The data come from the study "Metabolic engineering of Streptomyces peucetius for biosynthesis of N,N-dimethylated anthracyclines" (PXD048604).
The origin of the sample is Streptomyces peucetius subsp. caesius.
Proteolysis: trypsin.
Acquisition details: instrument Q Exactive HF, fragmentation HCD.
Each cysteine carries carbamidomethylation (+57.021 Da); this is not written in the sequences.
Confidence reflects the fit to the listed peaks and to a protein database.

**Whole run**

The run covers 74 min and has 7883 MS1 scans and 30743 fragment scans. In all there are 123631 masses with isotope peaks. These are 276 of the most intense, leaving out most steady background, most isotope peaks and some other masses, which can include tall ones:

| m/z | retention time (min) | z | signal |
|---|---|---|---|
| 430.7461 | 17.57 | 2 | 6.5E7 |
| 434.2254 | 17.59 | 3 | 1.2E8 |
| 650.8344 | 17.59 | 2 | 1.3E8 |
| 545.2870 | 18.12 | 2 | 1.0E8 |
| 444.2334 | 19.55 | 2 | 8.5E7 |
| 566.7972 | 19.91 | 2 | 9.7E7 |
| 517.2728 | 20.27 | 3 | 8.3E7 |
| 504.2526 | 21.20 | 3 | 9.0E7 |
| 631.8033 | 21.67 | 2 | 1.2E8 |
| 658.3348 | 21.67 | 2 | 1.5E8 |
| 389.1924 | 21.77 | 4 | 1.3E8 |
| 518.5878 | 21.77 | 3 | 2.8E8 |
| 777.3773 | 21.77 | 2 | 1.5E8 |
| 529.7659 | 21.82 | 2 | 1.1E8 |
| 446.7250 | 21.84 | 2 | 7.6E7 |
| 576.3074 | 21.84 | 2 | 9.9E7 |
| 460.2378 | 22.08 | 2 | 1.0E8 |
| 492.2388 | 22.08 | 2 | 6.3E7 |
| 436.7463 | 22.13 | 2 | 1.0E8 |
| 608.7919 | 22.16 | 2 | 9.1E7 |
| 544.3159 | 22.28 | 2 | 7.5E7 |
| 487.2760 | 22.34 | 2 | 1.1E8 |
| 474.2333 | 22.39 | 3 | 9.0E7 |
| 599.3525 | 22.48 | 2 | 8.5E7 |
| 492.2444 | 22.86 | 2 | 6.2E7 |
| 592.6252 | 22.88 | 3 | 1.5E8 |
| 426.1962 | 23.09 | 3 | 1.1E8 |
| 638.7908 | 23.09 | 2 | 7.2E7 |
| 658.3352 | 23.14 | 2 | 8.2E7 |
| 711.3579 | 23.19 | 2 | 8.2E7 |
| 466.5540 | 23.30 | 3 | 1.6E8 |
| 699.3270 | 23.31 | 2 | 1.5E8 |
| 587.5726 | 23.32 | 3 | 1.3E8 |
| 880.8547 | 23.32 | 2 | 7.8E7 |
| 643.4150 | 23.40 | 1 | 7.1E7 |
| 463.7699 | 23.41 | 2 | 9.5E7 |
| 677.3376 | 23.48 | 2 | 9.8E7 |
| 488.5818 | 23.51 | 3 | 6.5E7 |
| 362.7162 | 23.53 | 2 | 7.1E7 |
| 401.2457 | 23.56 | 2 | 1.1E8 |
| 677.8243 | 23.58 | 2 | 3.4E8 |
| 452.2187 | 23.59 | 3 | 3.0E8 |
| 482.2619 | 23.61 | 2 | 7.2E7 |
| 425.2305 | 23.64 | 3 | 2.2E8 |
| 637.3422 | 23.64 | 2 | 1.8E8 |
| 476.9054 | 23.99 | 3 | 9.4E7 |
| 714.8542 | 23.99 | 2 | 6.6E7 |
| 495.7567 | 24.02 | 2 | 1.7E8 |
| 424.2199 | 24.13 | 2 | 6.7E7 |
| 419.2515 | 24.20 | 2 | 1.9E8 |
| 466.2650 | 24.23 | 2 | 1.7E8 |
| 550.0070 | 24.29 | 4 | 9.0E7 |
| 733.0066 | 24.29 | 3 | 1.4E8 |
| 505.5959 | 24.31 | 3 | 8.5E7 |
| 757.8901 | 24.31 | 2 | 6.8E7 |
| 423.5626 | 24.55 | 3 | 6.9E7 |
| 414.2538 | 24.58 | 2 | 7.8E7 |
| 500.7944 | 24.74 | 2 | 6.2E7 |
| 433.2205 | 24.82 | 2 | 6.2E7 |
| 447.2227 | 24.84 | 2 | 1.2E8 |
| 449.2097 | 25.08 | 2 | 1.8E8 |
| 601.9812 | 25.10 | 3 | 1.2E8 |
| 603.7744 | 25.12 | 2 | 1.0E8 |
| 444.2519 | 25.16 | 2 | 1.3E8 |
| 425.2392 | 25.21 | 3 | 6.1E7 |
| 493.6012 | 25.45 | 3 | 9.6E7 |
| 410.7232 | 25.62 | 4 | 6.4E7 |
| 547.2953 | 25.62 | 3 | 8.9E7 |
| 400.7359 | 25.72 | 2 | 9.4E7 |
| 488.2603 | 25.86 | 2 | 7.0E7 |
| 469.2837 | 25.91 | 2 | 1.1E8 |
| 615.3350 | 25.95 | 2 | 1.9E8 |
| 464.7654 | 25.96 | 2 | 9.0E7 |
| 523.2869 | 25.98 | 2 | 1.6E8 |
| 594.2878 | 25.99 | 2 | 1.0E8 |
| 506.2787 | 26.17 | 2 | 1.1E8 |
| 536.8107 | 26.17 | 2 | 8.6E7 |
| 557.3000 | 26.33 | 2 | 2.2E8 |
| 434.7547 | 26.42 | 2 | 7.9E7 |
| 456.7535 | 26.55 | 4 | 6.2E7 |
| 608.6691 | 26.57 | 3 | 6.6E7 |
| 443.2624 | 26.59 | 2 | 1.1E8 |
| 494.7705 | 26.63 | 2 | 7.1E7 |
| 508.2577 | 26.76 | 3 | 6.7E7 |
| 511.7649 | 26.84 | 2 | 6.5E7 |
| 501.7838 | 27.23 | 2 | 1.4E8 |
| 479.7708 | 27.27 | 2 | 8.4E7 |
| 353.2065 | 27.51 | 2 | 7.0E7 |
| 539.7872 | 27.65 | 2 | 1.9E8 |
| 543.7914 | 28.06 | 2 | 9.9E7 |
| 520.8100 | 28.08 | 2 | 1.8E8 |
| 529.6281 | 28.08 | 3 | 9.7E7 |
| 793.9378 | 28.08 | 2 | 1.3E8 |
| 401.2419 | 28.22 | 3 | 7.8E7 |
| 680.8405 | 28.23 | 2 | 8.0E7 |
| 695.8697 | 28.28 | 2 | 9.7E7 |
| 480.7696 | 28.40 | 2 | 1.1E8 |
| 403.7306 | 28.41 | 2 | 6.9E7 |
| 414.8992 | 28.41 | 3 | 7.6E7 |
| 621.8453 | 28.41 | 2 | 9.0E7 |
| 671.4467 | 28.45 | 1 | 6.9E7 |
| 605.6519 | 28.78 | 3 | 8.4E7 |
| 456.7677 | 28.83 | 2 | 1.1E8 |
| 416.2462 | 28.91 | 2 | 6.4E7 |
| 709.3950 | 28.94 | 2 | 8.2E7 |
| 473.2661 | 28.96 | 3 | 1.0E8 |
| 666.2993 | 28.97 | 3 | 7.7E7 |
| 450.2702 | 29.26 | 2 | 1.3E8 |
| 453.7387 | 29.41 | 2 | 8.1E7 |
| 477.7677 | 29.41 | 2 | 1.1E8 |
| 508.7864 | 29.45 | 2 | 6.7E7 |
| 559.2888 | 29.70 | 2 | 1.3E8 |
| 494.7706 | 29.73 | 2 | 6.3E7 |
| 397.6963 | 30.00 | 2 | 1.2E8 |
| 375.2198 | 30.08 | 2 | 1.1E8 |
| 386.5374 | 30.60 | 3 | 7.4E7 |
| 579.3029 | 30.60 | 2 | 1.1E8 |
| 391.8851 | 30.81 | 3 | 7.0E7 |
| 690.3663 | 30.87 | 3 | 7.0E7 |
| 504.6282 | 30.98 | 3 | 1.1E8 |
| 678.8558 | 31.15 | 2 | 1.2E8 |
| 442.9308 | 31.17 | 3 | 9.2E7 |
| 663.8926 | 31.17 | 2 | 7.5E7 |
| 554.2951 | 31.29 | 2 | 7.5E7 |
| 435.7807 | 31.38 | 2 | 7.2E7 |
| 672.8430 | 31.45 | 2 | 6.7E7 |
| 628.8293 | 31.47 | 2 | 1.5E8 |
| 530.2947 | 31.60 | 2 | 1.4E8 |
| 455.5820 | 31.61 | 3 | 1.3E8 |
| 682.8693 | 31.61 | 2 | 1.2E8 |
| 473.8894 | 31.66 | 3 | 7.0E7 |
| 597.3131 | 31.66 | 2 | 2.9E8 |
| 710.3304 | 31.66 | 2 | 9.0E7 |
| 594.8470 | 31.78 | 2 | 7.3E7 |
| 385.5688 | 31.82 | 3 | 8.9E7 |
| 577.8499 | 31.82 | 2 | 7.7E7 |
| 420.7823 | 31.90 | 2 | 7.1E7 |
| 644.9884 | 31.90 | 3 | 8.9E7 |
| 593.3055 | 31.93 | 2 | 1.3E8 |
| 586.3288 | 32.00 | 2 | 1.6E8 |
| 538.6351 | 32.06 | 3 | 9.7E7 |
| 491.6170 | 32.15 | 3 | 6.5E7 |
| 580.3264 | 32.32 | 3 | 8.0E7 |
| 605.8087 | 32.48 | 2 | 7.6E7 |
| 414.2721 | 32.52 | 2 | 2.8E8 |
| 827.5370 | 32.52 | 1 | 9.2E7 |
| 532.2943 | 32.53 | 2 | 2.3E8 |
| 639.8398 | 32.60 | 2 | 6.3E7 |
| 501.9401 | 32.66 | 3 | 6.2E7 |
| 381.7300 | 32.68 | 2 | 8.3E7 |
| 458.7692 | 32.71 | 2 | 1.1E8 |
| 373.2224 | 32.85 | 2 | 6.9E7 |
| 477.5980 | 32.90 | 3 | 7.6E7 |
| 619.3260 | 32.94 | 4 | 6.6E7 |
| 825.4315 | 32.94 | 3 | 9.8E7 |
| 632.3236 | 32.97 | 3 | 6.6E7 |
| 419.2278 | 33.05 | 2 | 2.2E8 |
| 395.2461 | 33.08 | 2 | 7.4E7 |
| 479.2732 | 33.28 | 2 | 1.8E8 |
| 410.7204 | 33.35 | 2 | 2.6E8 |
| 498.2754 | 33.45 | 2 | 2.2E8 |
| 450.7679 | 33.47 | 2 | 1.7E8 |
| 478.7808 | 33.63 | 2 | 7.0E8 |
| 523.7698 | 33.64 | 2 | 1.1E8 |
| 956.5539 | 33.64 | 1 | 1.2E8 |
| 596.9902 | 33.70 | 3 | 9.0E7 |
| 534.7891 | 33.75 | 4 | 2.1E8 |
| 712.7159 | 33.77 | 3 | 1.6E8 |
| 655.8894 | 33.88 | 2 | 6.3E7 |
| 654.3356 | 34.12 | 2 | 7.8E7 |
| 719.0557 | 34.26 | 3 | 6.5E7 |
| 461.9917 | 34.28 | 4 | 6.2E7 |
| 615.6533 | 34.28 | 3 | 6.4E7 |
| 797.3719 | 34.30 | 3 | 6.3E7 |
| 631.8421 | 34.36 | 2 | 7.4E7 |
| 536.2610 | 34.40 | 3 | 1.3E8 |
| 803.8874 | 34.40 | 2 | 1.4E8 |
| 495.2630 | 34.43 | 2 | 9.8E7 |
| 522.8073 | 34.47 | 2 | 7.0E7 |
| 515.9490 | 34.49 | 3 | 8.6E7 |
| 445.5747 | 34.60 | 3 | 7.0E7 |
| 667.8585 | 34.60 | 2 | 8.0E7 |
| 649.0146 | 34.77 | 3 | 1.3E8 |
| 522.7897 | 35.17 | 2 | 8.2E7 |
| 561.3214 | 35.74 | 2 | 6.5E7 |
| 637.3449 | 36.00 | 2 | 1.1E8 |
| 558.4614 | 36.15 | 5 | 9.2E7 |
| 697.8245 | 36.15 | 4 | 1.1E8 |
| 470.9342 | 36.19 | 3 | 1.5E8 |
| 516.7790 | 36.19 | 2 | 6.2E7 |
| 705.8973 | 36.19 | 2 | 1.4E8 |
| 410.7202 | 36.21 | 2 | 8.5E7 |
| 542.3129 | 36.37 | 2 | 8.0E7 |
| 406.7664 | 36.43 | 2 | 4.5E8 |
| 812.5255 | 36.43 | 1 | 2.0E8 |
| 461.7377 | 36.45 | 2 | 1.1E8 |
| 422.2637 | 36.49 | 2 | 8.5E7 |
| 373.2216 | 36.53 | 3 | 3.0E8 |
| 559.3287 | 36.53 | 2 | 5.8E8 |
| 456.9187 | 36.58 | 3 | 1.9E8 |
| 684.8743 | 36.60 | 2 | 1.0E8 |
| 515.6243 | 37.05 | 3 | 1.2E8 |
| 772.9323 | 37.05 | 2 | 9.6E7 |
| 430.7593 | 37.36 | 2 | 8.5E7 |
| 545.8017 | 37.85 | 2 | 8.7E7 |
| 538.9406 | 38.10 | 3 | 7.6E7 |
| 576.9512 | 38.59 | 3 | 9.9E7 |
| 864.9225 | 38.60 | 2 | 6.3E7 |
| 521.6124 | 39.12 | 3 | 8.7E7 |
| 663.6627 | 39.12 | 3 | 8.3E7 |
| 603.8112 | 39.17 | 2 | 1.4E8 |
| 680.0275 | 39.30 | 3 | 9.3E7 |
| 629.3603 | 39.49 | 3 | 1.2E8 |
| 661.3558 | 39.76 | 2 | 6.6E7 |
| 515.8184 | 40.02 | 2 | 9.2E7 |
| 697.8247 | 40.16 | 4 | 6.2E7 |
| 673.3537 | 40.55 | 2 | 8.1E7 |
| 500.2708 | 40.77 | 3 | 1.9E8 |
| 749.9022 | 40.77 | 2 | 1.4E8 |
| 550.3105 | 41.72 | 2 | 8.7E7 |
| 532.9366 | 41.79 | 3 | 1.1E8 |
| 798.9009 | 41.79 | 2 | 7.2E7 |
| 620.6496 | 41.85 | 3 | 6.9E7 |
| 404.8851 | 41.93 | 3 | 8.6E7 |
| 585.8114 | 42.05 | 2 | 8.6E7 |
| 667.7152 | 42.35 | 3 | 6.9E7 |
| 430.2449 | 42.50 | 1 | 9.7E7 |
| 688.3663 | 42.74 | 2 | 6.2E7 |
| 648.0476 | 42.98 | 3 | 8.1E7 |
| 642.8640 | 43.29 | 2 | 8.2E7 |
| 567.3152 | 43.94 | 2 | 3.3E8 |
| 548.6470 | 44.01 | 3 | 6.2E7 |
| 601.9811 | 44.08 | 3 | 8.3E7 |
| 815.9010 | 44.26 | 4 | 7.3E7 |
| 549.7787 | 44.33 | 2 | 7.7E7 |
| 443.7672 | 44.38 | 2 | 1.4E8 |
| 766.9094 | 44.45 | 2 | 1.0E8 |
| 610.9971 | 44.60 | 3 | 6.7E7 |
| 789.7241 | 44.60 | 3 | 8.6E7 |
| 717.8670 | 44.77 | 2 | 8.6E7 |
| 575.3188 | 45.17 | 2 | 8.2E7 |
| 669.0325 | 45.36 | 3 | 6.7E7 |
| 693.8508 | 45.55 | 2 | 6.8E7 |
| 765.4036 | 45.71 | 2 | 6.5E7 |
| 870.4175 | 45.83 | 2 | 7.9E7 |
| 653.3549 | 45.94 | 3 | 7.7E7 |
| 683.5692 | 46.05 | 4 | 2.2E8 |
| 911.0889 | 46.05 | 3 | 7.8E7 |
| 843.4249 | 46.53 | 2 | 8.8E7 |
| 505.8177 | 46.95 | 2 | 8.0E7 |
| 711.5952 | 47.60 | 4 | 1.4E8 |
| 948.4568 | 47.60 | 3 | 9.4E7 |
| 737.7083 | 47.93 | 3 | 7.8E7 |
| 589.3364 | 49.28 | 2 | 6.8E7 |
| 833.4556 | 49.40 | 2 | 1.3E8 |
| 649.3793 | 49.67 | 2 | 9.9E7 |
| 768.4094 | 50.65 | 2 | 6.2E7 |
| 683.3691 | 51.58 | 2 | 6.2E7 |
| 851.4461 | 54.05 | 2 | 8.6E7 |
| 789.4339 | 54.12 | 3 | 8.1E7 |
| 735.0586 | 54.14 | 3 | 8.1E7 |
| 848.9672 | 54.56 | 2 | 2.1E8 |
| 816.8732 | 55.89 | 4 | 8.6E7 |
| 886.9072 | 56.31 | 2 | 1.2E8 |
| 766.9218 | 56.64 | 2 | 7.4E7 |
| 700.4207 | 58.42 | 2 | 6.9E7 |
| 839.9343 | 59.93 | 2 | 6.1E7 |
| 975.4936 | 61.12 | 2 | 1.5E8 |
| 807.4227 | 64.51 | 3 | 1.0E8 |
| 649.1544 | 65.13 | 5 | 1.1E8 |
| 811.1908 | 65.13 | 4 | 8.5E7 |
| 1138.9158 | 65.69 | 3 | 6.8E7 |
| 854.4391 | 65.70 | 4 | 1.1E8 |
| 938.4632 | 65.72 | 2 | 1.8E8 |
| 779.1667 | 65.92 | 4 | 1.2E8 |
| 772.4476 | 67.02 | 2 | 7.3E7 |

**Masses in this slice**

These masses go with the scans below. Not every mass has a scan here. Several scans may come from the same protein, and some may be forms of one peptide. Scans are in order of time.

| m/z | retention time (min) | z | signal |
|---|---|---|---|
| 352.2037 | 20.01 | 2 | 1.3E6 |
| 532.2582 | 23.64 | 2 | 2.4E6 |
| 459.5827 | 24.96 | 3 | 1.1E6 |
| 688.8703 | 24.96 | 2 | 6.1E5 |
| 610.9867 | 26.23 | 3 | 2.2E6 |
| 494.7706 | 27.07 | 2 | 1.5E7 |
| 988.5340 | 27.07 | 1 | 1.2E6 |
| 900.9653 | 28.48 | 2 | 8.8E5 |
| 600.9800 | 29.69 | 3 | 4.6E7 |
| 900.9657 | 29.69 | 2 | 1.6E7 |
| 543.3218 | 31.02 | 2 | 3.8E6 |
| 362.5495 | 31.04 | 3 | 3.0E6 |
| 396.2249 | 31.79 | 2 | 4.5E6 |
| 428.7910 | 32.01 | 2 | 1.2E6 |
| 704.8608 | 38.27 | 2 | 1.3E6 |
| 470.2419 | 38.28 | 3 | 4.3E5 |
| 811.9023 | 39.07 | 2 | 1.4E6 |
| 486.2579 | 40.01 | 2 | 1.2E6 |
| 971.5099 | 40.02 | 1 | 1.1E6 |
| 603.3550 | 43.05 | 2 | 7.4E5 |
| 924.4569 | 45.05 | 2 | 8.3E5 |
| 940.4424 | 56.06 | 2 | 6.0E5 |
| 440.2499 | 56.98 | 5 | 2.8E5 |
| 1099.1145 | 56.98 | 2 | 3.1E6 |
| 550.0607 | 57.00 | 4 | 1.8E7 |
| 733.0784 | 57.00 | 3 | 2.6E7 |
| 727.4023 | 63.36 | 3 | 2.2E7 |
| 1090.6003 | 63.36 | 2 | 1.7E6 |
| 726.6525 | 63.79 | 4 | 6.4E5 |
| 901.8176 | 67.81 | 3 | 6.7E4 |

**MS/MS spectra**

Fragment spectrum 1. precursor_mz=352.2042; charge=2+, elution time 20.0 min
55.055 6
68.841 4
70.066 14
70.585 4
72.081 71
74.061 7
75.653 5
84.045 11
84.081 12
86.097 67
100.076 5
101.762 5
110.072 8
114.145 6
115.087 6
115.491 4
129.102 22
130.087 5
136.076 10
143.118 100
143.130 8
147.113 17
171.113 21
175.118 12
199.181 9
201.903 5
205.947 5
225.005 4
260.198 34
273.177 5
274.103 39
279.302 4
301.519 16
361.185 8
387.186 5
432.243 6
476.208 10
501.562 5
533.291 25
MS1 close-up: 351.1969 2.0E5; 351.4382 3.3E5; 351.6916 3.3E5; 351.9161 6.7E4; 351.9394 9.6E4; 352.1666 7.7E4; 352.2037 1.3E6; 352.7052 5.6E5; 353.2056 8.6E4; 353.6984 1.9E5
Sequence: AVTDGLK
Probability: 0.75
Annotation:
143.118: a2
72.081: imm. V
86.097: imm. L/I
274.103: TDG internal
260.198: y2
533.291: y5
129.102: y1-H2O
171.113: b2
147.113: y1
84.081: imm. K-NH3
74.061: imm. T
432.243: y4
130.087: y1-NH3
387.186: b4

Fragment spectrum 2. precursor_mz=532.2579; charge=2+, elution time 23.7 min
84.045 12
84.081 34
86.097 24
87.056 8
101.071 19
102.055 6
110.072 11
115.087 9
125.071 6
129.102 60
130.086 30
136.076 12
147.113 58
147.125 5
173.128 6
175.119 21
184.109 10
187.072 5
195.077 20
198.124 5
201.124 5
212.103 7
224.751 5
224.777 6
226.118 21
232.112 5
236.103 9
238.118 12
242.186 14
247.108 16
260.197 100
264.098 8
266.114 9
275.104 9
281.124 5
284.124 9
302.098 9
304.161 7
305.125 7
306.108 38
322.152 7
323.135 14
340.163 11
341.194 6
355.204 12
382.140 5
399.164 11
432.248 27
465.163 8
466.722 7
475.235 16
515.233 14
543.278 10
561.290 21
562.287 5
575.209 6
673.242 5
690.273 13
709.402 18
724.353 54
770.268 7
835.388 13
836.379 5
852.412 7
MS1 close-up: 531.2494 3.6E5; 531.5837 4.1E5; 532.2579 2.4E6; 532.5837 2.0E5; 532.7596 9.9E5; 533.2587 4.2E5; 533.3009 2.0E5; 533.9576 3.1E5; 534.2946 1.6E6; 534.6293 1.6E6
Sequence: NPQYEGDLK
Probability: 0.99
Annotation:
260.197: y2
129.102: y1-H2O
147.113: y1
724.353: y6
84.081: imm. K-NH3
130.086: y1-NH3
432.248: y4
86.097: imm. L/I
226.118: PQ internal
561.290: y5
195.077: b2-NH3
101.071: imm. Q
475.235: y8^2
323.135: b3-NH3
242.186: y2-H2O
690.273: PQYEGD internal
835.388: y7-NH3
136.076: imm. Y
84.045: imm. E-H2O
340.163: b3
184.109: a2
543.278: y5-H2O
302.098: EGD internal
465.163: YEGD internal
87.056: a1
852.412: y7
212.103: b2
322.152: b3-H2O
466.722: y8-NH3^2
102.055: imm. E
198.124: PQ-CO internal
187.072: EG internal

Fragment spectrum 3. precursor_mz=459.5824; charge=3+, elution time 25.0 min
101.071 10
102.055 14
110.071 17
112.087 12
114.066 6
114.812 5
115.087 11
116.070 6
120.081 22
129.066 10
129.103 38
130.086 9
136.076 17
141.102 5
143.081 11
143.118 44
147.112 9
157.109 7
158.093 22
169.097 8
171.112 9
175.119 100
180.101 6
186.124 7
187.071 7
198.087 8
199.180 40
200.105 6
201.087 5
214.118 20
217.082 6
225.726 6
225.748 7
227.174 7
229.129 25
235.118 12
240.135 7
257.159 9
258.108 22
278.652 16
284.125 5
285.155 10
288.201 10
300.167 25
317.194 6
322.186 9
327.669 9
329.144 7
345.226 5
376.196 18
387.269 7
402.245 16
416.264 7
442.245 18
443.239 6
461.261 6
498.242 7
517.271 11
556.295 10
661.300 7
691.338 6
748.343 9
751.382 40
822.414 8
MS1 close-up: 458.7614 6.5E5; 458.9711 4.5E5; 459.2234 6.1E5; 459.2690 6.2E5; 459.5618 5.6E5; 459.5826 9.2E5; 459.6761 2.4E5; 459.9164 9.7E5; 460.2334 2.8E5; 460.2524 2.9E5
Sequence: LIAGEAAPHDGAVR
Probability: 0.99
Annotation:
175.119: y1
199.180: a2
751.382: y7
158.093: y1-NH3
258.108: AGE internal
376.196: y7^2
110.071: imm. H
402.245: y4
102.055: imm. E
112.087: imm. R-NH3
517.271: y5
257.159: y2-NH3
327.669: y6^2
822.414: y8
329.144: AGEA internal
157.109: y1-H2O
240.135: AAP internal
227.174: b2
345.226: y3

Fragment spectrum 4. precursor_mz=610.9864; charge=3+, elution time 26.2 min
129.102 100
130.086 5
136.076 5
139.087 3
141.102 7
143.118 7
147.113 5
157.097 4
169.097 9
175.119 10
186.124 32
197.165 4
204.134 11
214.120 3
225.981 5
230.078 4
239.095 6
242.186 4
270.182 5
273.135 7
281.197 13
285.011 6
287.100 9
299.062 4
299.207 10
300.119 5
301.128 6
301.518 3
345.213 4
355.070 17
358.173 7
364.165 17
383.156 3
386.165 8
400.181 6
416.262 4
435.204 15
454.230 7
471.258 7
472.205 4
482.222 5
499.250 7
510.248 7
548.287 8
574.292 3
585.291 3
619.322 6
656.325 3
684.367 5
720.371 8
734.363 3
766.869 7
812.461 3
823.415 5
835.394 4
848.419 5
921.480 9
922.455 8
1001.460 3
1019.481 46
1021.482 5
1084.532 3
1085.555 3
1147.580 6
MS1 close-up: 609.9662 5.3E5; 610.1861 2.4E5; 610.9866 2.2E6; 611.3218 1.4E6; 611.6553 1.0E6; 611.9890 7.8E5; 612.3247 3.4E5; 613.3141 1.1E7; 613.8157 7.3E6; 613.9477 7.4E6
Sequence: GKLGDNVKPSDTALACGK
Probability: 0.70
Other contenders: GKLGDNVKPSDTAIACGK (confidence 0.30)
Annotation (first sequence):
129.102: y1-H2O
1019.481: y10
186.124: b2
364.165: y3
435.204: y4
281.197: b3-H2O
204.134: y2
299.207: b3
287.100: GDN internal
169.097: b2-NH3
720.371: y7
386.165: GDNV internal
548.287: y5
766.869: y15^2
454.230: b5-NH3
510.248: y10^2
141.102: b3-H2O^2
471.258: b5
619.322: y6
1147.580: y11
400.181: LGDN internal
147.113: y1
823.415: y16^2
130.086: y1-NH3
684.367: b7
300.119: PSD internal
230.078: DN internal
242.186: KL internal
835.394: y8
472.205: PSDTA internal
574.292: y11^2
214.120: NV internal
812.461: b8
1001.460: y10-H2O
585.291: b6

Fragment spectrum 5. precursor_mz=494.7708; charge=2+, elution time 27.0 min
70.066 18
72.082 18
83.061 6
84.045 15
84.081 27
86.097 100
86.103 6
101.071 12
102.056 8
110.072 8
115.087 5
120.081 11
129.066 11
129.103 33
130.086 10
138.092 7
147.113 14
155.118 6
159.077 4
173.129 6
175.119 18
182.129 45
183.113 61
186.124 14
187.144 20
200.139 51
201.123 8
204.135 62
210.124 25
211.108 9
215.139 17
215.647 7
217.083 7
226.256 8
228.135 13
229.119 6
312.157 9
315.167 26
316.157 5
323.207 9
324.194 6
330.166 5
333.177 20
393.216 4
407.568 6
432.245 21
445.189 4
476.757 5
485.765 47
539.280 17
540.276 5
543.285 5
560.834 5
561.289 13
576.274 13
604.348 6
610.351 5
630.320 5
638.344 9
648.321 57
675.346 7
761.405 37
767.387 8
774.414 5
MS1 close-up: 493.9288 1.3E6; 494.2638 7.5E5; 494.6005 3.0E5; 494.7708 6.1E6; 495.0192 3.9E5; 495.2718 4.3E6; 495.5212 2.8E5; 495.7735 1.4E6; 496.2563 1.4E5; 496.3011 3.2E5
Sequence: QVLSEVEGK
Probability: 0.99
Annotation:
86.097: imm. L/I
204.135: y2
183.113: LS-H2O internal
648.321: y6
200.139: a2
485.765: precursor-H2O^2
761.405: y7
129.103: y1-H2O
84.081: imm. K-NH3
315.167: y3-H2O
210.124: b2-H2O
432.245: y4
333.177: y3
72.082: imm. V
539.280: b5-H2O
84.045: imm. E-H2O
147.113: y1
186.124: y2-H2O
228.135: b2
561.289: y5
101.071: a1
130.086: y1-NH3
312.157: LSE-H2O internal
211.108: b2-NH3
323.207: b3-H2O
102.056: imm. E
201.123: LS internal
217.083: SE internal
324.194: b3-NH3
173.129: LS-CO internal
229.119: EV internal
330.166: LSE internal

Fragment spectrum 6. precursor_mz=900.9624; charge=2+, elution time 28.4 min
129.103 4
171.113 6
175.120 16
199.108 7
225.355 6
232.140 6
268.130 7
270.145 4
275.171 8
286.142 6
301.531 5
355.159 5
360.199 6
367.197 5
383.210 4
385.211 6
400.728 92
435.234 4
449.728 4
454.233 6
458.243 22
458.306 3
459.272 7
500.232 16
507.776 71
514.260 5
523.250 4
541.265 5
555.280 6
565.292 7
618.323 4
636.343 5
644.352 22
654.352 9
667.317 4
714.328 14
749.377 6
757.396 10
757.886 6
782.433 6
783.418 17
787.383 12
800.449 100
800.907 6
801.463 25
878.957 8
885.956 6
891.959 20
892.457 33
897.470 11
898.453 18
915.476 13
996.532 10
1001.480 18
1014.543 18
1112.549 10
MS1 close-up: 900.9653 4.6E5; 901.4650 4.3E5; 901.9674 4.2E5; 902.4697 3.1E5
Sequence: LSSPTSVDVN[Deamidated]GQRVQGR
Probability: 0.99
Annotation:
800.449: y7
507.776: y9^2
892.457: precursor-NH3^2
458.243: y8^2
891.959: precursor-H2O^2
1001.480: b10
898.453: y8-NH3
1014.543: y9
783.418: y7-NH3
175.120: y1
500.232: PTSVD internal
915.476: y8
787.383: b8
1112.549: y10-NH3
757.396: y14^2
654.352: b7-H2O
565.292: y10^2
268.130: SPT-H2O internal
459.272: y4
199.108: PT internal
800.907: y15^2
286.142: SPT internal
555.280: b6-H2O
385.211: b4
232.140: y2
171.113: PT-CO internal
360.199: y3
367.197: b4-H2O
270.145: b3-H2O
449.728: y8-NH3^2

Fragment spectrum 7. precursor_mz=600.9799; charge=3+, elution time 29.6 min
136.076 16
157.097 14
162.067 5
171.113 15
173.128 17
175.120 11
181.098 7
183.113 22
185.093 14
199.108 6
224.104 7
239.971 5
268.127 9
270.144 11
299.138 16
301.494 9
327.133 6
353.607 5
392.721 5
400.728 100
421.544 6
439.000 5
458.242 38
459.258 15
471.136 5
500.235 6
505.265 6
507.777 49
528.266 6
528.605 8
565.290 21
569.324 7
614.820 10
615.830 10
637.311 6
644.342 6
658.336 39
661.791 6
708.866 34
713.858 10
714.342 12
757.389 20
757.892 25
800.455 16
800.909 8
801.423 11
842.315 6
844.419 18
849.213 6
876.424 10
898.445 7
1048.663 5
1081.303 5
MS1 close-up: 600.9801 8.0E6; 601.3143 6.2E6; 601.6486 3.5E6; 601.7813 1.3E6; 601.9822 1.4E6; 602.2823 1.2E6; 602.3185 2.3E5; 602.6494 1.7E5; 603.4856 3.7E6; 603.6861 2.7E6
Same neutral mass as scan 6, at another charge. The peaks in common include scan 6's y1, y7, y8^2, y9^2, y10^2, y14^2 and y15^2.
Sequence: LSSPTSVDVN[Deamidated]GQRVQGR
Probability: 0.99
Annotation:
400.728: y7^2
507.777: y9^2
658.336: y12^2
458.242: y8^2
708.866: y13^2
757.892: y14^2+i
183.113: b2-H2O
565.290: y10^2
757.389: y14^2
844.419: y16^2
173.128: a2
800.455: y7
459.258: y4
171.113: PT-CO internal
157.097: SP-CO internal
185.093: SP internal
270.144: b3-H2O
175.120: y1
614.820: y11^2
800.909: y15^2
898.445: y8-NH3
181.098: PT-H2O internal
500.235: PTSVD internal
199.108: PT internal
505.265: y14^3

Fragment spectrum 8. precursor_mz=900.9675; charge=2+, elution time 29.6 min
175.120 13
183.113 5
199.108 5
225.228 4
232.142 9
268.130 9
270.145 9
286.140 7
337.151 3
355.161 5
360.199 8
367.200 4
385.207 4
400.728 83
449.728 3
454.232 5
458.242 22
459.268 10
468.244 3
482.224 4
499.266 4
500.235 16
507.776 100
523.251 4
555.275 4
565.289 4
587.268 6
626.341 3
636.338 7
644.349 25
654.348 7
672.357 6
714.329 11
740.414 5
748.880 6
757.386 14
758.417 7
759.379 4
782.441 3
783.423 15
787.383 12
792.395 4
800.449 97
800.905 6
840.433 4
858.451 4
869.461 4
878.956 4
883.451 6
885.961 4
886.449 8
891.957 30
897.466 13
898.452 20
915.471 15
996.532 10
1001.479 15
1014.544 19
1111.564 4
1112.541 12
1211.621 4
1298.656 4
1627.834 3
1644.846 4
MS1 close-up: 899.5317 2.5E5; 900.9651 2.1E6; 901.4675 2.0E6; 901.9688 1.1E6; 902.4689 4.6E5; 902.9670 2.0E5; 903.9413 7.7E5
Same neutral mass as scan 7, at another charge and at about the same time. The peaks in common include scan 7's y1, y4, y7, y8^2, y9^2, y10^2, y14^2 and y15^2.
Sequence: LSSPTSVDVN[Deamidated]GQRVQGR
Probability: 0.99
Annotation:
507.776: y9^2
800.449: y7
891.957: precursor-H2O^2
458.242: y8^2
898.452: y8-NH3
1014.544: y9
500.235: PTSVD internal
1001.479: b10
915.471: y8
783.423: y7-NH3
757.386: y14^2
175.120: y1
787.383: b8
1112.541: y10-NH3
459.268: y4
232.142: y2
268.130: SPT-H2O internal
270.145: b3-H2O
886.449: b9
360.199: y3
654.348: b7-H2O
286.140: SPT internal
672.357: b7
800.905: y15^2
748.880: y14-NH3^2
199.108: PT internal
183.113: b2-H2O
499.266: y9-NH3^2
1111.564: y10-H2O
1298.656: y12-NH3
565.289: y10^2
385.207: b4
1211.621: y11-NH3
792.395: y15-NH3^2
555.275: b6-H2O
367.200: b4-H2O
449.728: y8-NH3^2
468.244: b5-H2O

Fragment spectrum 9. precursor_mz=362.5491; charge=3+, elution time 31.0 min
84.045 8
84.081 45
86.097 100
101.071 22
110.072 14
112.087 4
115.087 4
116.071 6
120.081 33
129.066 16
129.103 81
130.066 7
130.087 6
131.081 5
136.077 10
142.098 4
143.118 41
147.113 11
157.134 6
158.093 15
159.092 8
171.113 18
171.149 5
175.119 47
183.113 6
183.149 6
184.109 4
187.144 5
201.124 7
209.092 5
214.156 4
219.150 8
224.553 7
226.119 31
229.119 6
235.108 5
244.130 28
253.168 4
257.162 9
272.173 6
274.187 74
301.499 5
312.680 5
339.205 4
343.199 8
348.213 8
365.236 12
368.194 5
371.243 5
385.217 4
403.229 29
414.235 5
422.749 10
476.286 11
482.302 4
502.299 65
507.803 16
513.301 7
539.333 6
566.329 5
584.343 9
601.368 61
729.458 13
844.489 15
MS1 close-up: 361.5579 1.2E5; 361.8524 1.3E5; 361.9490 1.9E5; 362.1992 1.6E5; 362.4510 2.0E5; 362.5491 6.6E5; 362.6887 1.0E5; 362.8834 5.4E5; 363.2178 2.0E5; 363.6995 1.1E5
Sequence: AGLDKVVEVR
Probability: 0.99
Annotation:
86.097: imm. L/I
274.187: y2
502.299: y4
601.368: y5
175.119: y1
84.081: imm. K-NH3
143.118: GL-CO internal
403.229: y3
244.130: DK internal
101.071: a2
171.113: GL internal
129.066: b2
507.803: y9^2
844.489: y7
158.093: y1-NH3
729.458: y6
365.236: y6^2
422.749: y7^2
584.343: b6
257.162: y2-NH3
84.045: imm. E-H2O
343.199: DKV internal
201.124: LD-CO internal
229.119: LD internal
414.235: y7-NH3^2
566.329: b6-H2O
385.217: y3-H2O
112.087: imm. R-NH3
214.156: a3

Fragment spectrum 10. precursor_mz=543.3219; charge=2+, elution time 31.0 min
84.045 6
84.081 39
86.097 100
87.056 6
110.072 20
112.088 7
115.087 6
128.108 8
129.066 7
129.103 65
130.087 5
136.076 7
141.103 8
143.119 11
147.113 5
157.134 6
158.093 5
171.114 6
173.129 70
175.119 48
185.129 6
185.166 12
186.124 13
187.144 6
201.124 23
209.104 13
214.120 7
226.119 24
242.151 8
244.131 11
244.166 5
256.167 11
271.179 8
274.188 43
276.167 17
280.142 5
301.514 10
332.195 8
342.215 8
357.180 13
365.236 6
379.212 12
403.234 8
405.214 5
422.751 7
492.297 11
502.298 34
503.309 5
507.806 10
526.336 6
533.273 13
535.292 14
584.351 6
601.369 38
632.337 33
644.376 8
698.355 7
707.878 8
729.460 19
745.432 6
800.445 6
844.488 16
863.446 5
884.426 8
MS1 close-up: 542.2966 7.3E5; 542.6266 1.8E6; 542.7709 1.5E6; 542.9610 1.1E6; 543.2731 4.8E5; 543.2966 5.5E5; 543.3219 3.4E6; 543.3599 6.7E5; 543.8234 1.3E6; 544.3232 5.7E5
The same neutral mass as scan 9, in a different charge state and at about the same time. Shared peaks include scan 9's y3, y4, y5, y6, y6^2, y7, y7^2 and y9^2.
Sequence: AGLDKVVEVR
Probability: 0.99
Annotation:
86.097: imm. L/I
175.119: y1
274.188: y2
84.081: imm. K-NH3
601.369: y5
502.298: y4
729.460: y6
844.488: y7
357.180: b4
507.806: y9^2
242.151: b3
403.234: y3
112.088: imm. R-NH3
129.066: b2
422.751: y7^2
365.236: y6^2
584.351: b6
84.045: imm. E-H2O
158.093: y1-NH3
Likely also present: HAAVLSSGGTIVQETR, 3+, precursor 542.63. Ions: b2 209.104, y2 276.167, b3 280.142, b4 379.212, y3 405.214, b5 492.297, y4 533.273, y5 632.337

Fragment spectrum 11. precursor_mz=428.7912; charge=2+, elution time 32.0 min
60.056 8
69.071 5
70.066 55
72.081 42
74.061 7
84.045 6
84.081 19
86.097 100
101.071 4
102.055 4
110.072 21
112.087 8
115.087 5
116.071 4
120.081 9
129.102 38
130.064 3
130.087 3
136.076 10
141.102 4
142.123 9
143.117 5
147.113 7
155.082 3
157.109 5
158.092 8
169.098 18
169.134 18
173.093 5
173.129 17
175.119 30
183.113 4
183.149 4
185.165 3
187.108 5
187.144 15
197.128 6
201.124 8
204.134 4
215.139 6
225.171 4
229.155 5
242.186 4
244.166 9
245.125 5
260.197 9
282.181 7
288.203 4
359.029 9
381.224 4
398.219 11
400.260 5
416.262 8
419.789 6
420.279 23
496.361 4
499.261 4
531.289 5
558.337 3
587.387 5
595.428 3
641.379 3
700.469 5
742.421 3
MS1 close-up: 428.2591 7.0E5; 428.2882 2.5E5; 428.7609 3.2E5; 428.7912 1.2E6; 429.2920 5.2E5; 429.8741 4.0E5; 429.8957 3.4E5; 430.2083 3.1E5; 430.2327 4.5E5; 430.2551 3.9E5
Sequence: RLLLVSR
Probability: 0.98
Annotation:
86.097: imm. L/I
72.081: imm. V
175.119: y1
420.279: precursor-NH3^2
112.087: imm. R-NH3
158.092: y1-NH3
419.789: precursor-H2O^2
157.109: y1-H2O
700.469: y6
587.387: y5
245.125: y2-NH3
496.361: b4
595.428: b5

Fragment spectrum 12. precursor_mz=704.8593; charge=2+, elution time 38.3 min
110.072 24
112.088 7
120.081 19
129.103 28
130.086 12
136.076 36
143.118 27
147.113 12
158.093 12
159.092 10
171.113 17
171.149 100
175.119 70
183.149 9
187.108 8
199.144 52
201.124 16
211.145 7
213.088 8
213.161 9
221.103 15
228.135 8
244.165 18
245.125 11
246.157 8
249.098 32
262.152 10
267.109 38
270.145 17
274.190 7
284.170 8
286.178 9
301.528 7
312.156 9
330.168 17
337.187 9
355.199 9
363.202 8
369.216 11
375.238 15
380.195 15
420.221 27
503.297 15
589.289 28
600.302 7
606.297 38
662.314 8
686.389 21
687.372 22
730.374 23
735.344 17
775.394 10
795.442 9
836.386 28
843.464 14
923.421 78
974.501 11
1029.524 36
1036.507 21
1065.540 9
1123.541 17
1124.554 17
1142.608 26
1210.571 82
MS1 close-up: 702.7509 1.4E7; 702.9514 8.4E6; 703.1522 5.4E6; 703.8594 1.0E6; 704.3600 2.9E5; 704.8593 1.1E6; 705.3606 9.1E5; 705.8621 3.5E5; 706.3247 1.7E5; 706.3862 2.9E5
Sequence: VVSSLSTEWGTSR
Probability: 0.99
Annotation:
171.149: a2
1210.571: y11
923.421: y8
175.119: y1
199.144: b2
606.297: y5
836.386: y7
420.221: y4
1036.507: y9
735.344: y6
1124.554: y10+i
1123.541: y10
201.124: SL internal
158.093: y1-NH3
245.125: y2-NH3
262.152: y2
159.092: imm. W
355.199: b4-H2O
286.178: b3
187.108: VS internal
363.202: y3
112.088: imm. R-NH3

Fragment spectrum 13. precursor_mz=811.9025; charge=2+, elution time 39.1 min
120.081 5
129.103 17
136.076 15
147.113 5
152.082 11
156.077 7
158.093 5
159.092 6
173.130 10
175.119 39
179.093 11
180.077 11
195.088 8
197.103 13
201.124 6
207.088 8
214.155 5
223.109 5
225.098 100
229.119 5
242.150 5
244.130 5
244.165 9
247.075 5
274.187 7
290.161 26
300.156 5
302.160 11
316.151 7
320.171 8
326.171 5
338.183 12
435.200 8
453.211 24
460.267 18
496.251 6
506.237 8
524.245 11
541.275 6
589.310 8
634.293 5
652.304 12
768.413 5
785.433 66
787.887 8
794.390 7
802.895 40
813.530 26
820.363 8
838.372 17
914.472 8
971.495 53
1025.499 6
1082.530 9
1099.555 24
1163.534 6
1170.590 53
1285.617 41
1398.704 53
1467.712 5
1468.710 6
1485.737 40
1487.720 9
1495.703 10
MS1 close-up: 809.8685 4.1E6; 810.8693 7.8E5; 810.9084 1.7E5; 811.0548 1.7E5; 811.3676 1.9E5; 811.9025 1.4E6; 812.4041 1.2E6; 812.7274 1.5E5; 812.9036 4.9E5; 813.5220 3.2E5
Sequence: HSLDAQGEPVEWVR
Probability: 0.99
Annotation:
225.098: b2
785.433: y6
971.495: y8
1170.590: y10
1398.704: y12
1285.617: y11
802.895: precursor-H2O^2
1485.737: y13
175.119: y1
1099.555: y9
453.211: b4
460.267: y3
838.372: b8
197.103: a2
652.304: b6
338.183: b3
524.245: b5
173.130: SL-CO internal
1082.530: y9-NH3
435.200: b4-H2O
207.088: b2-H2O
320.171: b3-H2O
914.472: y7
589.310: y4
506.237: b5-H2O
820.363: b8-H2O
274.187: y2
316.151: SLD internal
496.251: a5
201.124: SL internal
541.275: y9-H2O^2
159.092: imm. W
1468.710: y13-NH3
1163.534: b11
229.119: LD internal
326.171: EPV internal
158.093: y1-NH3
634.293: b6-H2O
1467.712: y13-H2O
300.156: LDA internal

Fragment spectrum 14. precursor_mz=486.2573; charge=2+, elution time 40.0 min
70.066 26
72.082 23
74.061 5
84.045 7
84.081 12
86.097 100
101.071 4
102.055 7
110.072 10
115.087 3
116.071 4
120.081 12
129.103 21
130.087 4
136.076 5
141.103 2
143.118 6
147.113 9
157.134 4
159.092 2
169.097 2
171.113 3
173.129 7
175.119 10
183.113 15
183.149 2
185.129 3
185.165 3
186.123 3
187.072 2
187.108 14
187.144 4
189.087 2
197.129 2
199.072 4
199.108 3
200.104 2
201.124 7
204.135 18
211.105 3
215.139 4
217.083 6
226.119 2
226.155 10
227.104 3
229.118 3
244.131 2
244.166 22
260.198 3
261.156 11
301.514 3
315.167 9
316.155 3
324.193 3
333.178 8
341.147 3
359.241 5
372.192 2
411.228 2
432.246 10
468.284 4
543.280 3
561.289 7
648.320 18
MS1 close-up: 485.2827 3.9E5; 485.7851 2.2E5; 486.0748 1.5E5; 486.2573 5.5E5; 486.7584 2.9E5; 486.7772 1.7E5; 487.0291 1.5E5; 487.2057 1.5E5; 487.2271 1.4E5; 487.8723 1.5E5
Relative to scan 5, this peptide measures about 17.03 Da lighter. The peaks in common include scan 5's y1, y2, y3, y4, y5 and y6. Moved by the same mass: that scan's b2 to 211.105.
Sequence: [Gln->pyro-Glu]-QVLSEVEGK
Probability: 0.99
Annotation:
86.097: imm. L/I
72.082: imm. V
129.103: y1-H2O
648.320: y6
204.135: y2
183.113: a2
187.108: y2-NH3
84.081: imm. K-NH3
432.246: y4
147.113: y1
315.167: y3-H2O
333.178: y3
561.289: y5
201.124: LS internal
84.045: a1
173.129: LS-CO internal
102.055: imm. E
217.083: SE internal
130.087: y1-NH3
199.072: SE-H2O internal
101.071: imm. Q
324.193: b3
316.155: y3-NH3
186.123: y2-H2O
211.105: b2
543.280: y5-H2O
229.118: EV internal
187.072: EG internal
189.087: SE-CO internal
411.228: b4

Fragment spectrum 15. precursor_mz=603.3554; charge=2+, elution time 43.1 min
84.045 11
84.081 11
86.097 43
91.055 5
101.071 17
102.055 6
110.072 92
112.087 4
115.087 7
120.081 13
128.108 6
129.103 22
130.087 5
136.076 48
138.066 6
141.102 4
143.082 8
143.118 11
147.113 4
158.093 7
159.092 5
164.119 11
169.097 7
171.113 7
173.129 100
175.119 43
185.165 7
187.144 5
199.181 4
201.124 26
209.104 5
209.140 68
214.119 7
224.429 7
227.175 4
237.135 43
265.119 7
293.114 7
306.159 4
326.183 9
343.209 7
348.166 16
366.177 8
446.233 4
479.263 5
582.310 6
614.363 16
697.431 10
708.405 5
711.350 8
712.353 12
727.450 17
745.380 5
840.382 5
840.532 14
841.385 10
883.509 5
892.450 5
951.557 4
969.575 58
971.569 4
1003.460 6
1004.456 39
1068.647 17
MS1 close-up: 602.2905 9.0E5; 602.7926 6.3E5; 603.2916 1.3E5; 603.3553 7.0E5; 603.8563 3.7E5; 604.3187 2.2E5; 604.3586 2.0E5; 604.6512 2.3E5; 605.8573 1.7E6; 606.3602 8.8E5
Sequence: HVELLSLAPAR
Probability: 0.99
Annotation:
173.129: LS-CO internal
110.072: imm. H
209.140: a2
969.575: y9
237.135: b2
175.119: y1
86.097: imm. L/I
201.124: LS internal
727.450: y7
1068.647: y10
614.363: y6
348.166: b3-H2O
840.532: y8
84.045: imm. E-H2O
326.183: y3-NH3
366.177: b3
158.093: y1-NH3
343.209: y3
169.097: AP internal
102.055: imm. E
479.263: b4
199.181: LL-CO internal
141.102: AP-CO internal
951.557: y9-H2O
112.087: imm. R-NH3
227.175: LL internal

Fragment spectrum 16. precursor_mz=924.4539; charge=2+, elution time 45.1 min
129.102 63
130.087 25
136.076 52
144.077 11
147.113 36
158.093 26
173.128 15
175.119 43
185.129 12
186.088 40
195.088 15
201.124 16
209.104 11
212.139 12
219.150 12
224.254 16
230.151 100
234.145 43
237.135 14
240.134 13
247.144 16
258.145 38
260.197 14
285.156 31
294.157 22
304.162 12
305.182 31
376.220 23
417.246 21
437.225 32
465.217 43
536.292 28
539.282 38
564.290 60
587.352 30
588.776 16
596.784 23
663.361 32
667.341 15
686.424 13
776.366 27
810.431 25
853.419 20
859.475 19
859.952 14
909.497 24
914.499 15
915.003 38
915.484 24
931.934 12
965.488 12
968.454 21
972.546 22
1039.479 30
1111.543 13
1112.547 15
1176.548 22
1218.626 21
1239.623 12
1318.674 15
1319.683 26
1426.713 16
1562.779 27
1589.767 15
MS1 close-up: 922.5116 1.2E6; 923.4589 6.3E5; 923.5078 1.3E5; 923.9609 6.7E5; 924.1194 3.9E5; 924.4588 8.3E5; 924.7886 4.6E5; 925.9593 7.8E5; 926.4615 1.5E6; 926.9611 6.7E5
Sequence: DAVNETNMNTAVGILER picked at isotope +1
Probability: 0.70
Other contenders: DAVNETN[Deamidated]MNTAVGILER (confidence 0.10)
Annotation (first sequence):
175.119: y1
258.145: a3
587.352: y5
158.093: y1-NH3
1319.683: y12+i
972.546: y9
417.246: y3
1318.674: y12
686.424: y6
304.162: y2

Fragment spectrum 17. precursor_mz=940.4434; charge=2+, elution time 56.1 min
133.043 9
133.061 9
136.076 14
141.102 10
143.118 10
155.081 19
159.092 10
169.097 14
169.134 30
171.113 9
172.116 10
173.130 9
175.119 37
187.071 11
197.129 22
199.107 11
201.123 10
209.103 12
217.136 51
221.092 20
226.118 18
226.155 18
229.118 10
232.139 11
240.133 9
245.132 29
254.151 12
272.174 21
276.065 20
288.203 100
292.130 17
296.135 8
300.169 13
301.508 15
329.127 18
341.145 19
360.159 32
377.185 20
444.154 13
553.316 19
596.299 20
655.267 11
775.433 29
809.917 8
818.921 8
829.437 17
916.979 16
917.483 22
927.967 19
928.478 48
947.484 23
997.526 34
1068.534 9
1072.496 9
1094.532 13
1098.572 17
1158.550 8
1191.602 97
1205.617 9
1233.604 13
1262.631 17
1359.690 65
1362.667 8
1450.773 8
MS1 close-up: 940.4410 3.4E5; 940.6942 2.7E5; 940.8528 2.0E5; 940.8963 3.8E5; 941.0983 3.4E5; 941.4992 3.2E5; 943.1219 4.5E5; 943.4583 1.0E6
Sequence: MIDCPAPFGDTSLADLR picked at isotope +1
Probability: 0.99
Annotation:
288.203: y2
1191.602: y11
1359.690: y13
217.136: a2
175.119: y1
360.159: b3
245.132: b2
775.433: y7
947.484: y9
276.065: DC internal
596.299: y11^2
329.127: CPA internal
1262.631: y12
169.097: PA internal
444.154: DCPA internal
187.071: AD internal
141.102: PA-CO internal
201.123: SL internal
229.118: ID internal
173.130: SL-CO internal
133.043: imm. C(cam)

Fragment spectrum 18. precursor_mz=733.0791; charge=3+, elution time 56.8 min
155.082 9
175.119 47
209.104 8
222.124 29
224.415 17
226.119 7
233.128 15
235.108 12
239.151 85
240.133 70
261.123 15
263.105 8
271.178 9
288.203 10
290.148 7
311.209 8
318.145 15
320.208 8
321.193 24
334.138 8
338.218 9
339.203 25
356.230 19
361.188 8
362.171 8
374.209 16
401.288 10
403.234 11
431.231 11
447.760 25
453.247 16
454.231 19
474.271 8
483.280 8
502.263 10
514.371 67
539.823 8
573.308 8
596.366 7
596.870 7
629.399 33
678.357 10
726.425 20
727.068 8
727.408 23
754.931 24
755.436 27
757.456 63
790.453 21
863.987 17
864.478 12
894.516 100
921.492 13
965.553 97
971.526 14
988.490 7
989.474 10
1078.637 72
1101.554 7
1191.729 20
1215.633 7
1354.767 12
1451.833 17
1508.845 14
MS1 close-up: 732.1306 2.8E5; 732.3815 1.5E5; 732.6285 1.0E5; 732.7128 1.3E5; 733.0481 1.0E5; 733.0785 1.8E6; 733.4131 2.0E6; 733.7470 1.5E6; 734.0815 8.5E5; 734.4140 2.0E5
Sequence: QKVDFAGPYLLAHQDLLIR
Probability: 0.99
Annotation:
894.516: y7
965.553: y8
239.151: b2-H2O
1078.637: y9
240.133: b2-NH3
514.371: y4
757.456: y6
175.119: y1
629.399: y5
755.436: y13^2+i
339.203: b3-NH3
447.760: y7^2
754.931: y13^2
727.408: precursor-NH3^3
790.453: y14^2
726.425: y12^2
1191.729: y10
454.231: b4-NH3
356.230: b3
863.987: y15^2
1451.833: y12
453.247: b4-H2O
374.209: PYL internal
318.145: GPY internal
261.123: PY internal
233.128: PY-CO internal
1508.845: y13
921.492: y16^2
235.108: DF-CO internal
431.231: GPYL internal
989.474: b9-NH3
288.203: y2
401.288: y3
338.218: b3-H2O
155.082: GP internal
271.178: y2-NH3
539.823: y9^2
334.138: DFA internal
727.068: precursor-H2O^3
209.104: AH internal
483.280: y8^2
263.105: DF internal
362.171: VDF internal
474.271: y8-H2O^2
596.870: y10^2+i
988.490: b9-H2O
596.366: y10^2
1215.633: b11-NH3
226.119: AGP internal

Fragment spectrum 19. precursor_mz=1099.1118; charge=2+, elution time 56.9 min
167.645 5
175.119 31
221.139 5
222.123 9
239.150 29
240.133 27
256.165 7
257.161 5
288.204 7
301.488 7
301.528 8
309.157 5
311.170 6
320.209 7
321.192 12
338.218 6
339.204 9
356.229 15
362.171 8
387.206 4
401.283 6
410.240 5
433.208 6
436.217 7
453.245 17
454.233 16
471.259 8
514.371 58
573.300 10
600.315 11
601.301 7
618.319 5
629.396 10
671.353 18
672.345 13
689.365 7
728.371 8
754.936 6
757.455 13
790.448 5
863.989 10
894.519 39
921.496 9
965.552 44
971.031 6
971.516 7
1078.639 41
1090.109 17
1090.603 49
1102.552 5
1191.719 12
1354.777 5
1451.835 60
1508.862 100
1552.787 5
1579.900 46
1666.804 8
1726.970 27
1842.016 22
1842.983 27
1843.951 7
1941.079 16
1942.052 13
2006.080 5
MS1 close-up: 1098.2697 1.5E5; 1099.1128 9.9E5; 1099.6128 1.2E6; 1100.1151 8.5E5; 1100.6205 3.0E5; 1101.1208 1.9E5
Same neutral mass as scan 18, in a different charge state and at about the same time. The peaks in common include that scan's y9, y10, y12, y13, y13^2, y14^2, y15^2 and y16^2.
Sequence: QKVDFAGPYLLAHQDLLIR
Probability: 0.99
Annotation:
1508.862: y13
1451.835: y12
514.371: y4
1090.603: precursor-NH3^2
1579.900: y14
965.552: y8
1078.639: y9
894.519: y7
175.119: y1
239.150: b2-H2O
240.133: b2-NH3
1726.970: y15
1842.016: y16
671.353: b6-H2O
453.245: b4-H2O
1090.109: precursor-H2O^2
454.233: b4-NH3
1941.079: y17
356.229: b3
757.455: y6
672.345: b6-NH3
1191.719: y10
600.315: b5-H2O
629.396: y5
863.989: y15^2
339.204: b3-NH3
921.496: y16^2
362.171: VDF internal
728.371: b7-H2O
471.259: b4
1666.804: b15-NH3
689.365: b6
601.301: b5-NH3
288.204: y2
401.283: y3
971.031: y17^2
754.936: y13^2
338.218: b3-H2O
433.208: VDFA internal
257.161: b2
790.448: y14^2
1102.552: b10-NH3
2006.080: b18-NH3
1354.777: y11
618.319: b5

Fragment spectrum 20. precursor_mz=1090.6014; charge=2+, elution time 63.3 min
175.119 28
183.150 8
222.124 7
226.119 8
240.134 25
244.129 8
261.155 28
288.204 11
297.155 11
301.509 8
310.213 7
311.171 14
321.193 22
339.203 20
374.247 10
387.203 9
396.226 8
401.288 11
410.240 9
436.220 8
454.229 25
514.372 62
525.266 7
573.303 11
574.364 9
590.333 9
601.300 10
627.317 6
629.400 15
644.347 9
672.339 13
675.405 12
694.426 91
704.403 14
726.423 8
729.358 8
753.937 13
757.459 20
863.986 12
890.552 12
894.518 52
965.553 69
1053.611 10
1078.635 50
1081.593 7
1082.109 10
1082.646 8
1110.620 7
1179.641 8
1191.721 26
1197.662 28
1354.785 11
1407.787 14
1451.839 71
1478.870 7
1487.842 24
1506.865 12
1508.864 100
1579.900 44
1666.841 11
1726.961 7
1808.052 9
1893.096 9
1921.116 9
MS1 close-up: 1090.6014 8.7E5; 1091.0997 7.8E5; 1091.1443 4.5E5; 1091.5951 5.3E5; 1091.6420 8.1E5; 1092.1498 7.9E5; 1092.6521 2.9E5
Relative to scan 19, the neutral mass is about 17.02 Da lighter. Shared peaks include that scan's y9, y10, y11, y12, y13, y14, y15 and y15^2. Shifted by that mass: scan 19's b2 to 240.134, b3 to 339.203, b4 to 454.229, b5 to 601.300, b6 to 672.339.
Sequence: [Gln->pyro-Glu]-QKVDFAGPYLLAHQDLLIR
Probability: 0.99
Annotation:
1508.864: y13
1451.839: y12
965.553: y8
514.372: y4
894.518: y7
1078.635: y9
1579.900: y14
175.119: y1
1191.721: y10
240.134: b2
454.229: b4
321.193: b3-H2O
757.459: y6
339.203: b3
629.400: y5
672.339: b6
863.986: y15^2
573.303: a5
401.288: y3
288.204: y2
1354.785: y11
601.300: b5
729.358: b7
436.220: b4-H2O
226.119: AGP internal
726.423: y12^2
1726.961: y15
222.124: b2-H2O
1081.593: precursor-H2O^2
Likely also present: RPVIIDPVYGSPLVTSLINK, 2+, precursor 1091.14. Ions: y2 261.155, y6 675.405, b6 694.426, b8 890.552, b9 1053.611, b11 1197.662, y14 1487.842, b14 1506.865, b18 1921.116

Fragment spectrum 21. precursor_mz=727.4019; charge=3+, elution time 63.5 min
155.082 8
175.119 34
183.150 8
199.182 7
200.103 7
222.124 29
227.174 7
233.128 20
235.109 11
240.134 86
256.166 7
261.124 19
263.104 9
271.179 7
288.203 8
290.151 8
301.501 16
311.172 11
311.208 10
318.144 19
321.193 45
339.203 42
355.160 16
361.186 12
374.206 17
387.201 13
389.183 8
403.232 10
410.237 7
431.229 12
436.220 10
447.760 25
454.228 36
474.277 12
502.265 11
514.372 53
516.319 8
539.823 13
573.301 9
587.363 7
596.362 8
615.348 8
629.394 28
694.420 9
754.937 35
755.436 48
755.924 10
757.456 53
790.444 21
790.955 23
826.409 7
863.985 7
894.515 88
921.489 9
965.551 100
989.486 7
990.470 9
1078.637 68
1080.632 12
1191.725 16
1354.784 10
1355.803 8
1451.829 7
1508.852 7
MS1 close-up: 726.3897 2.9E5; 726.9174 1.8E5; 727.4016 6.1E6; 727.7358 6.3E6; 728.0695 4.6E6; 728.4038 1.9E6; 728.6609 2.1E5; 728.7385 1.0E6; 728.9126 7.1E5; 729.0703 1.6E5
Same neutral mass as scan 20, at another charge and at about the same time. Shared peaks include scan 20's y7, y8, y9, y10, y11, y12, y13 and y15^2.
Sequence: [Gln->pyro-Glu]-QKVDFAGPYLLAHQDLLIR
Probability: 0.99
Annotation:
965.551: y8
894.515: y7
240.134: b2
1078.637: y9
514.372: y4
757.456: y6
755.436: y13^2+i
321.193: b3-H2O
339.203: b3
454.228: b4
754.937: y13^2
175.119: y1
222.124: b2-H2O
629.394: y5
447.760: y7^2
790.444: y14^2
233.128: PY-CO internal
261.124: PY internal
318.144: GPY internal
374.206: PYL internal
1191.725: y10
539.823: y9^2
431.229: GPYL internal
474.277: y8-H2O^2
235.109: DF-CO internal
1354.784: y11
311.208: a3
436.220: b4-H2O
921.489: y16^2
263.104: DF internal
596.362: y10^2
288.203: y2
389.183: AGPY internal
155.082: GP internal
1451.829: y12
587.363: y10-H2O^2
271.179: y2-NH3
1508.852: y13
989.486: b9
199.182: LL-CO internal
863.985: y15^2
826.409: b8
227.174: LL internal

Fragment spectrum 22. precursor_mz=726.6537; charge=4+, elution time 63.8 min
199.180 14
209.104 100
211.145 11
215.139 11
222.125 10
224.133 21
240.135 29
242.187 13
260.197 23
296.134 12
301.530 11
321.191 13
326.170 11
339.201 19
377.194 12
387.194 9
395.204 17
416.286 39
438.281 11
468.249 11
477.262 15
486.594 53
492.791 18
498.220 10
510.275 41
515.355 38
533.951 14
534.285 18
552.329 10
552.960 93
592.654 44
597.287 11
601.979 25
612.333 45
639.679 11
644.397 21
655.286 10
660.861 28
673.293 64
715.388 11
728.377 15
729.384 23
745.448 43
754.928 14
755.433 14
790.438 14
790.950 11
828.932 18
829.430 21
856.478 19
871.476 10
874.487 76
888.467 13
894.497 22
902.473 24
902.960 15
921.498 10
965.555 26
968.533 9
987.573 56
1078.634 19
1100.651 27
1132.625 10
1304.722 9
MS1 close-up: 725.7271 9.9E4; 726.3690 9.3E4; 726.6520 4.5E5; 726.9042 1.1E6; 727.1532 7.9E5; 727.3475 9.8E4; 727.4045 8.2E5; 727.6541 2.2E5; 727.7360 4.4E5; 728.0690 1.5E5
Sequence: HASVYDLPARLPHAAGFLIETEVGVLK
Probability: 0.99
Annotation:
209.104: b2
552.960: b16^3
874.487: y8
673.293: b6
987.573: y9
486.594: b13^3
612.333: b11^2
745.448: y7
510.275: b14^3
416.286: y4
515.355: y5
660.861: b12^2
1100.651: y10
601.979: b17^3
902.473: b17^2
260.197: y2
729.384: b13^2
644.397: y6
829.430: b16^2+i
856.478: y8-H2O
828.932: b16^2
534.285: b15^3+i
395.204: b4
533.951: b15^3
242.187: y2-H2O
377.194: b4-H2O
296.134: b3
438.281: LPAR internal
639.679: b18^3
326.170: DLP internal
211.145: LP internal
655.286: b6-H2O
968.533: precursor^3

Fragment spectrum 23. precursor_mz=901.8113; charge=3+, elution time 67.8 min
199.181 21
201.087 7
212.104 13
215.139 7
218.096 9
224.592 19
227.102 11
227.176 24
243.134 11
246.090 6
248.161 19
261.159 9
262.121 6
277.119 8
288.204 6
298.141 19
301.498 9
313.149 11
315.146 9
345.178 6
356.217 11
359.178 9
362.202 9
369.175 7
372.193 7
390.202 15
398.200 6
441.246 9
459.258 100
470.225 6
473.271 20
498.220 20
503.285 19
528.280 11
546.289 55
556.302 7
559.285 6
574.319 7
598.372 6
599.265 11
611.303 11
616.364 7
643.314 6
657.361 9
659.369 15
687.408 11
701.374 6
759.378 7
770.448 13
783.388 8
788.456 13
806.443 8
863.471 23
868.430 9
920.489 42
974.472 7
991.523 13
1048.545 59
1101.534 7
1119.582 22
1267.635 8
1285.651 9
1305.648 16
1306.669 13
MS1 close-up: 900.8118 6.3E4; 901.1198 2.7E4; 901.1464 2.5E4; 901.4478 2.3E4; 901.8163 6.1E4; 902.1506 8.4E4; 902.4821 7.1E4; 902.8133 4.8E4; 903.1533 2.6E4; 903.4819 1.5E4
Sequence: LLEFLATPEAAEIWAGAGGFLSPNTK
Probability: 0.99
Annotation:
459.258: y4
1048.545: y11
546.289: y5
920.489: y9
227.176: b2
863.471: y8
1119.582: y12
199.181: a2
498.220: PEAAE internal
298.141: PEA internal
503.285: b4
248.161: y2
1305.648: y13
659.369: y6
390.202: LEF internal
770.448: b7-H2O
212.104: PN internal
788.456: b7
991.523: y10
356.217: b3
687.408: b6
243.134: LE internal
611.303: PEAAEI internal
313.149: PNT internal
528.280: y5-H2O
227.102: PE internal
441.246: y4-H2O
261.159: FL internal
1285.651: b12
362.202: y3
315.146: WAG internal
806.443: y7
277.119: EF internal
616.364: b5
369.175: PEAA internal
372.193: LEF-H2O internal
201.087: EA internal
215.139: LE-CO internal
345.178: y3-NH3
262.121: GGF internal

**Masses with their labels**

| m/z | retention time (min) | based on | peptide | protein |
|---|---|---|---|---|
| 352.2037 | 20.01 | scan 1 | AVTDGLK (uncertain) | secD, if the peptide is right |
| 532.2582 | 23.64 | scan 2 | NPQYEGDLK | - |
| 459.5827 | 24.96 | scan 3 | LIAGEAAPHDGAVR | - |
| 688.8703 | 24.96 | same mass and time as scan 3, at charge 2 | LIAGEAAPHDGAVR | - |
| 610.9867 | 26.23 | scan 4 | GKLGDNVKPSDTALACGK (I or L uncertain) | secD |
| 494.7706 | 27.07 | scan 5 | QVLSEVEGK | Sugar porter family MFS transporter (A0ABY6ICC7) |
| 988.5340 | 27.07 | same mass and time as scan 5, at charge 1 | QVLSEVEGK | Sugar porter family MFS transporter (A0ABY6ICC7) |
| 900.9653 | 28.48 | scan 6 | LSSPTSVDVN[Deamidated]GQRVQGR | - |
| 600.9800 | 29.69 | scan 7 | LSSPTSVDVN[Deamidated]GQRVQGR | - |
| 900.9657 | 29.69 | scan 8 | LSSPTSVDVN[Deamidated]GQRVQGR | - |
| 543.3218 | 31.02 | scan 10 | AGLDKVVEVR | - |
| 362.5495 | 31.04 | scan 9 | AGLDKVVEVR | - |
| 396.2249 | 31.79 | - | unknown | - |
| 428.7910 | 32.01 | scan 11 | RLLLVSR | - |
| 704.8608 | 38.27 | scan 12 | VVSSLSTEWGTSR | - |
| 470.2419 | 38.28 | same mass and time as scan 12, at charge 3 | VVSSLSTEWGTSR | - |
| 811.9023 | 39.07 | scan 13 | HSLDAQGEPVEWVR | - |
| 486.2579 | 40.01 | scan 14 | [Gln->pyro-Glu]-QVLSEVEGK | Sugar porter family MFS transporter (A0ABY6ICC7) |
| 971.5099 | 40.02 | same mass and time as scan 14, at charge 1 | [Gln->pyro-Glu]-QVLSEVEGK | Sugar porter family MFS transporter (A0ABY6ICC7) |
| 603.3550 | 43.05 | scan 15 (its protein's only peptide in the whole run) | HVELLSLAPAR | hrcA (rests on one peptide) |
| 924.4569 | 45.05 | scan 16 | DAVNETNMNTAVGILER picked at isotope +1 (uncertain) | secD, if the peptide is right |
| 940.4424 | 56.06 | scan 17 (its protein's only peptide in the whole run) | MIDCPAPFGDTSLADLR picked at isotope +1 | hrcA (rests on one peptide) |
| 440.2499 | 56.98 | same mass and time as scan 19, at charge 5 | QKVDFAGPYLLAHQDLLIR | - |
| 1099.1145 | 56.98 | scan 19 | QKVDFAGPYLLAHQDLLIR | - |
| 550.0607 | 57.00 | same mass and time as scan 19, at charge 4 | QKVDFAGPYLLAHQDLLIR | - |
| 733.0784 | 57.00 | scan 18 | QKVDFAGPYLLAHQDLLIR | - |
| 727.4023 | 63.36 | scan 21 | [Gln->pyro-Glu]-QKVDFAGPYLLAHQDLLIR | - |
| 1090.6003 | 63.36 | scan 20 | [Gln->pyro-Glu]-QKVDFAGPYLLAHQDLLIR | - |
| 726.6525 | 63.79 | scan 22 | HASVYDLPARLPHAAGFLIETEVGVLK | - |
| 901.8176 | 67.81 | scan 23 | LLEFLATPEAAEIWAGAGGFLSPNTK | - |

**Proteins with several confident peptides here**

- Scans 15 and 17: 2 peptides of Heat-inducible transcription repressor HrcA (hrcA, A0ABY6I4Z6). These scans cover residues 135-145 and 161-177 of its 341 residues.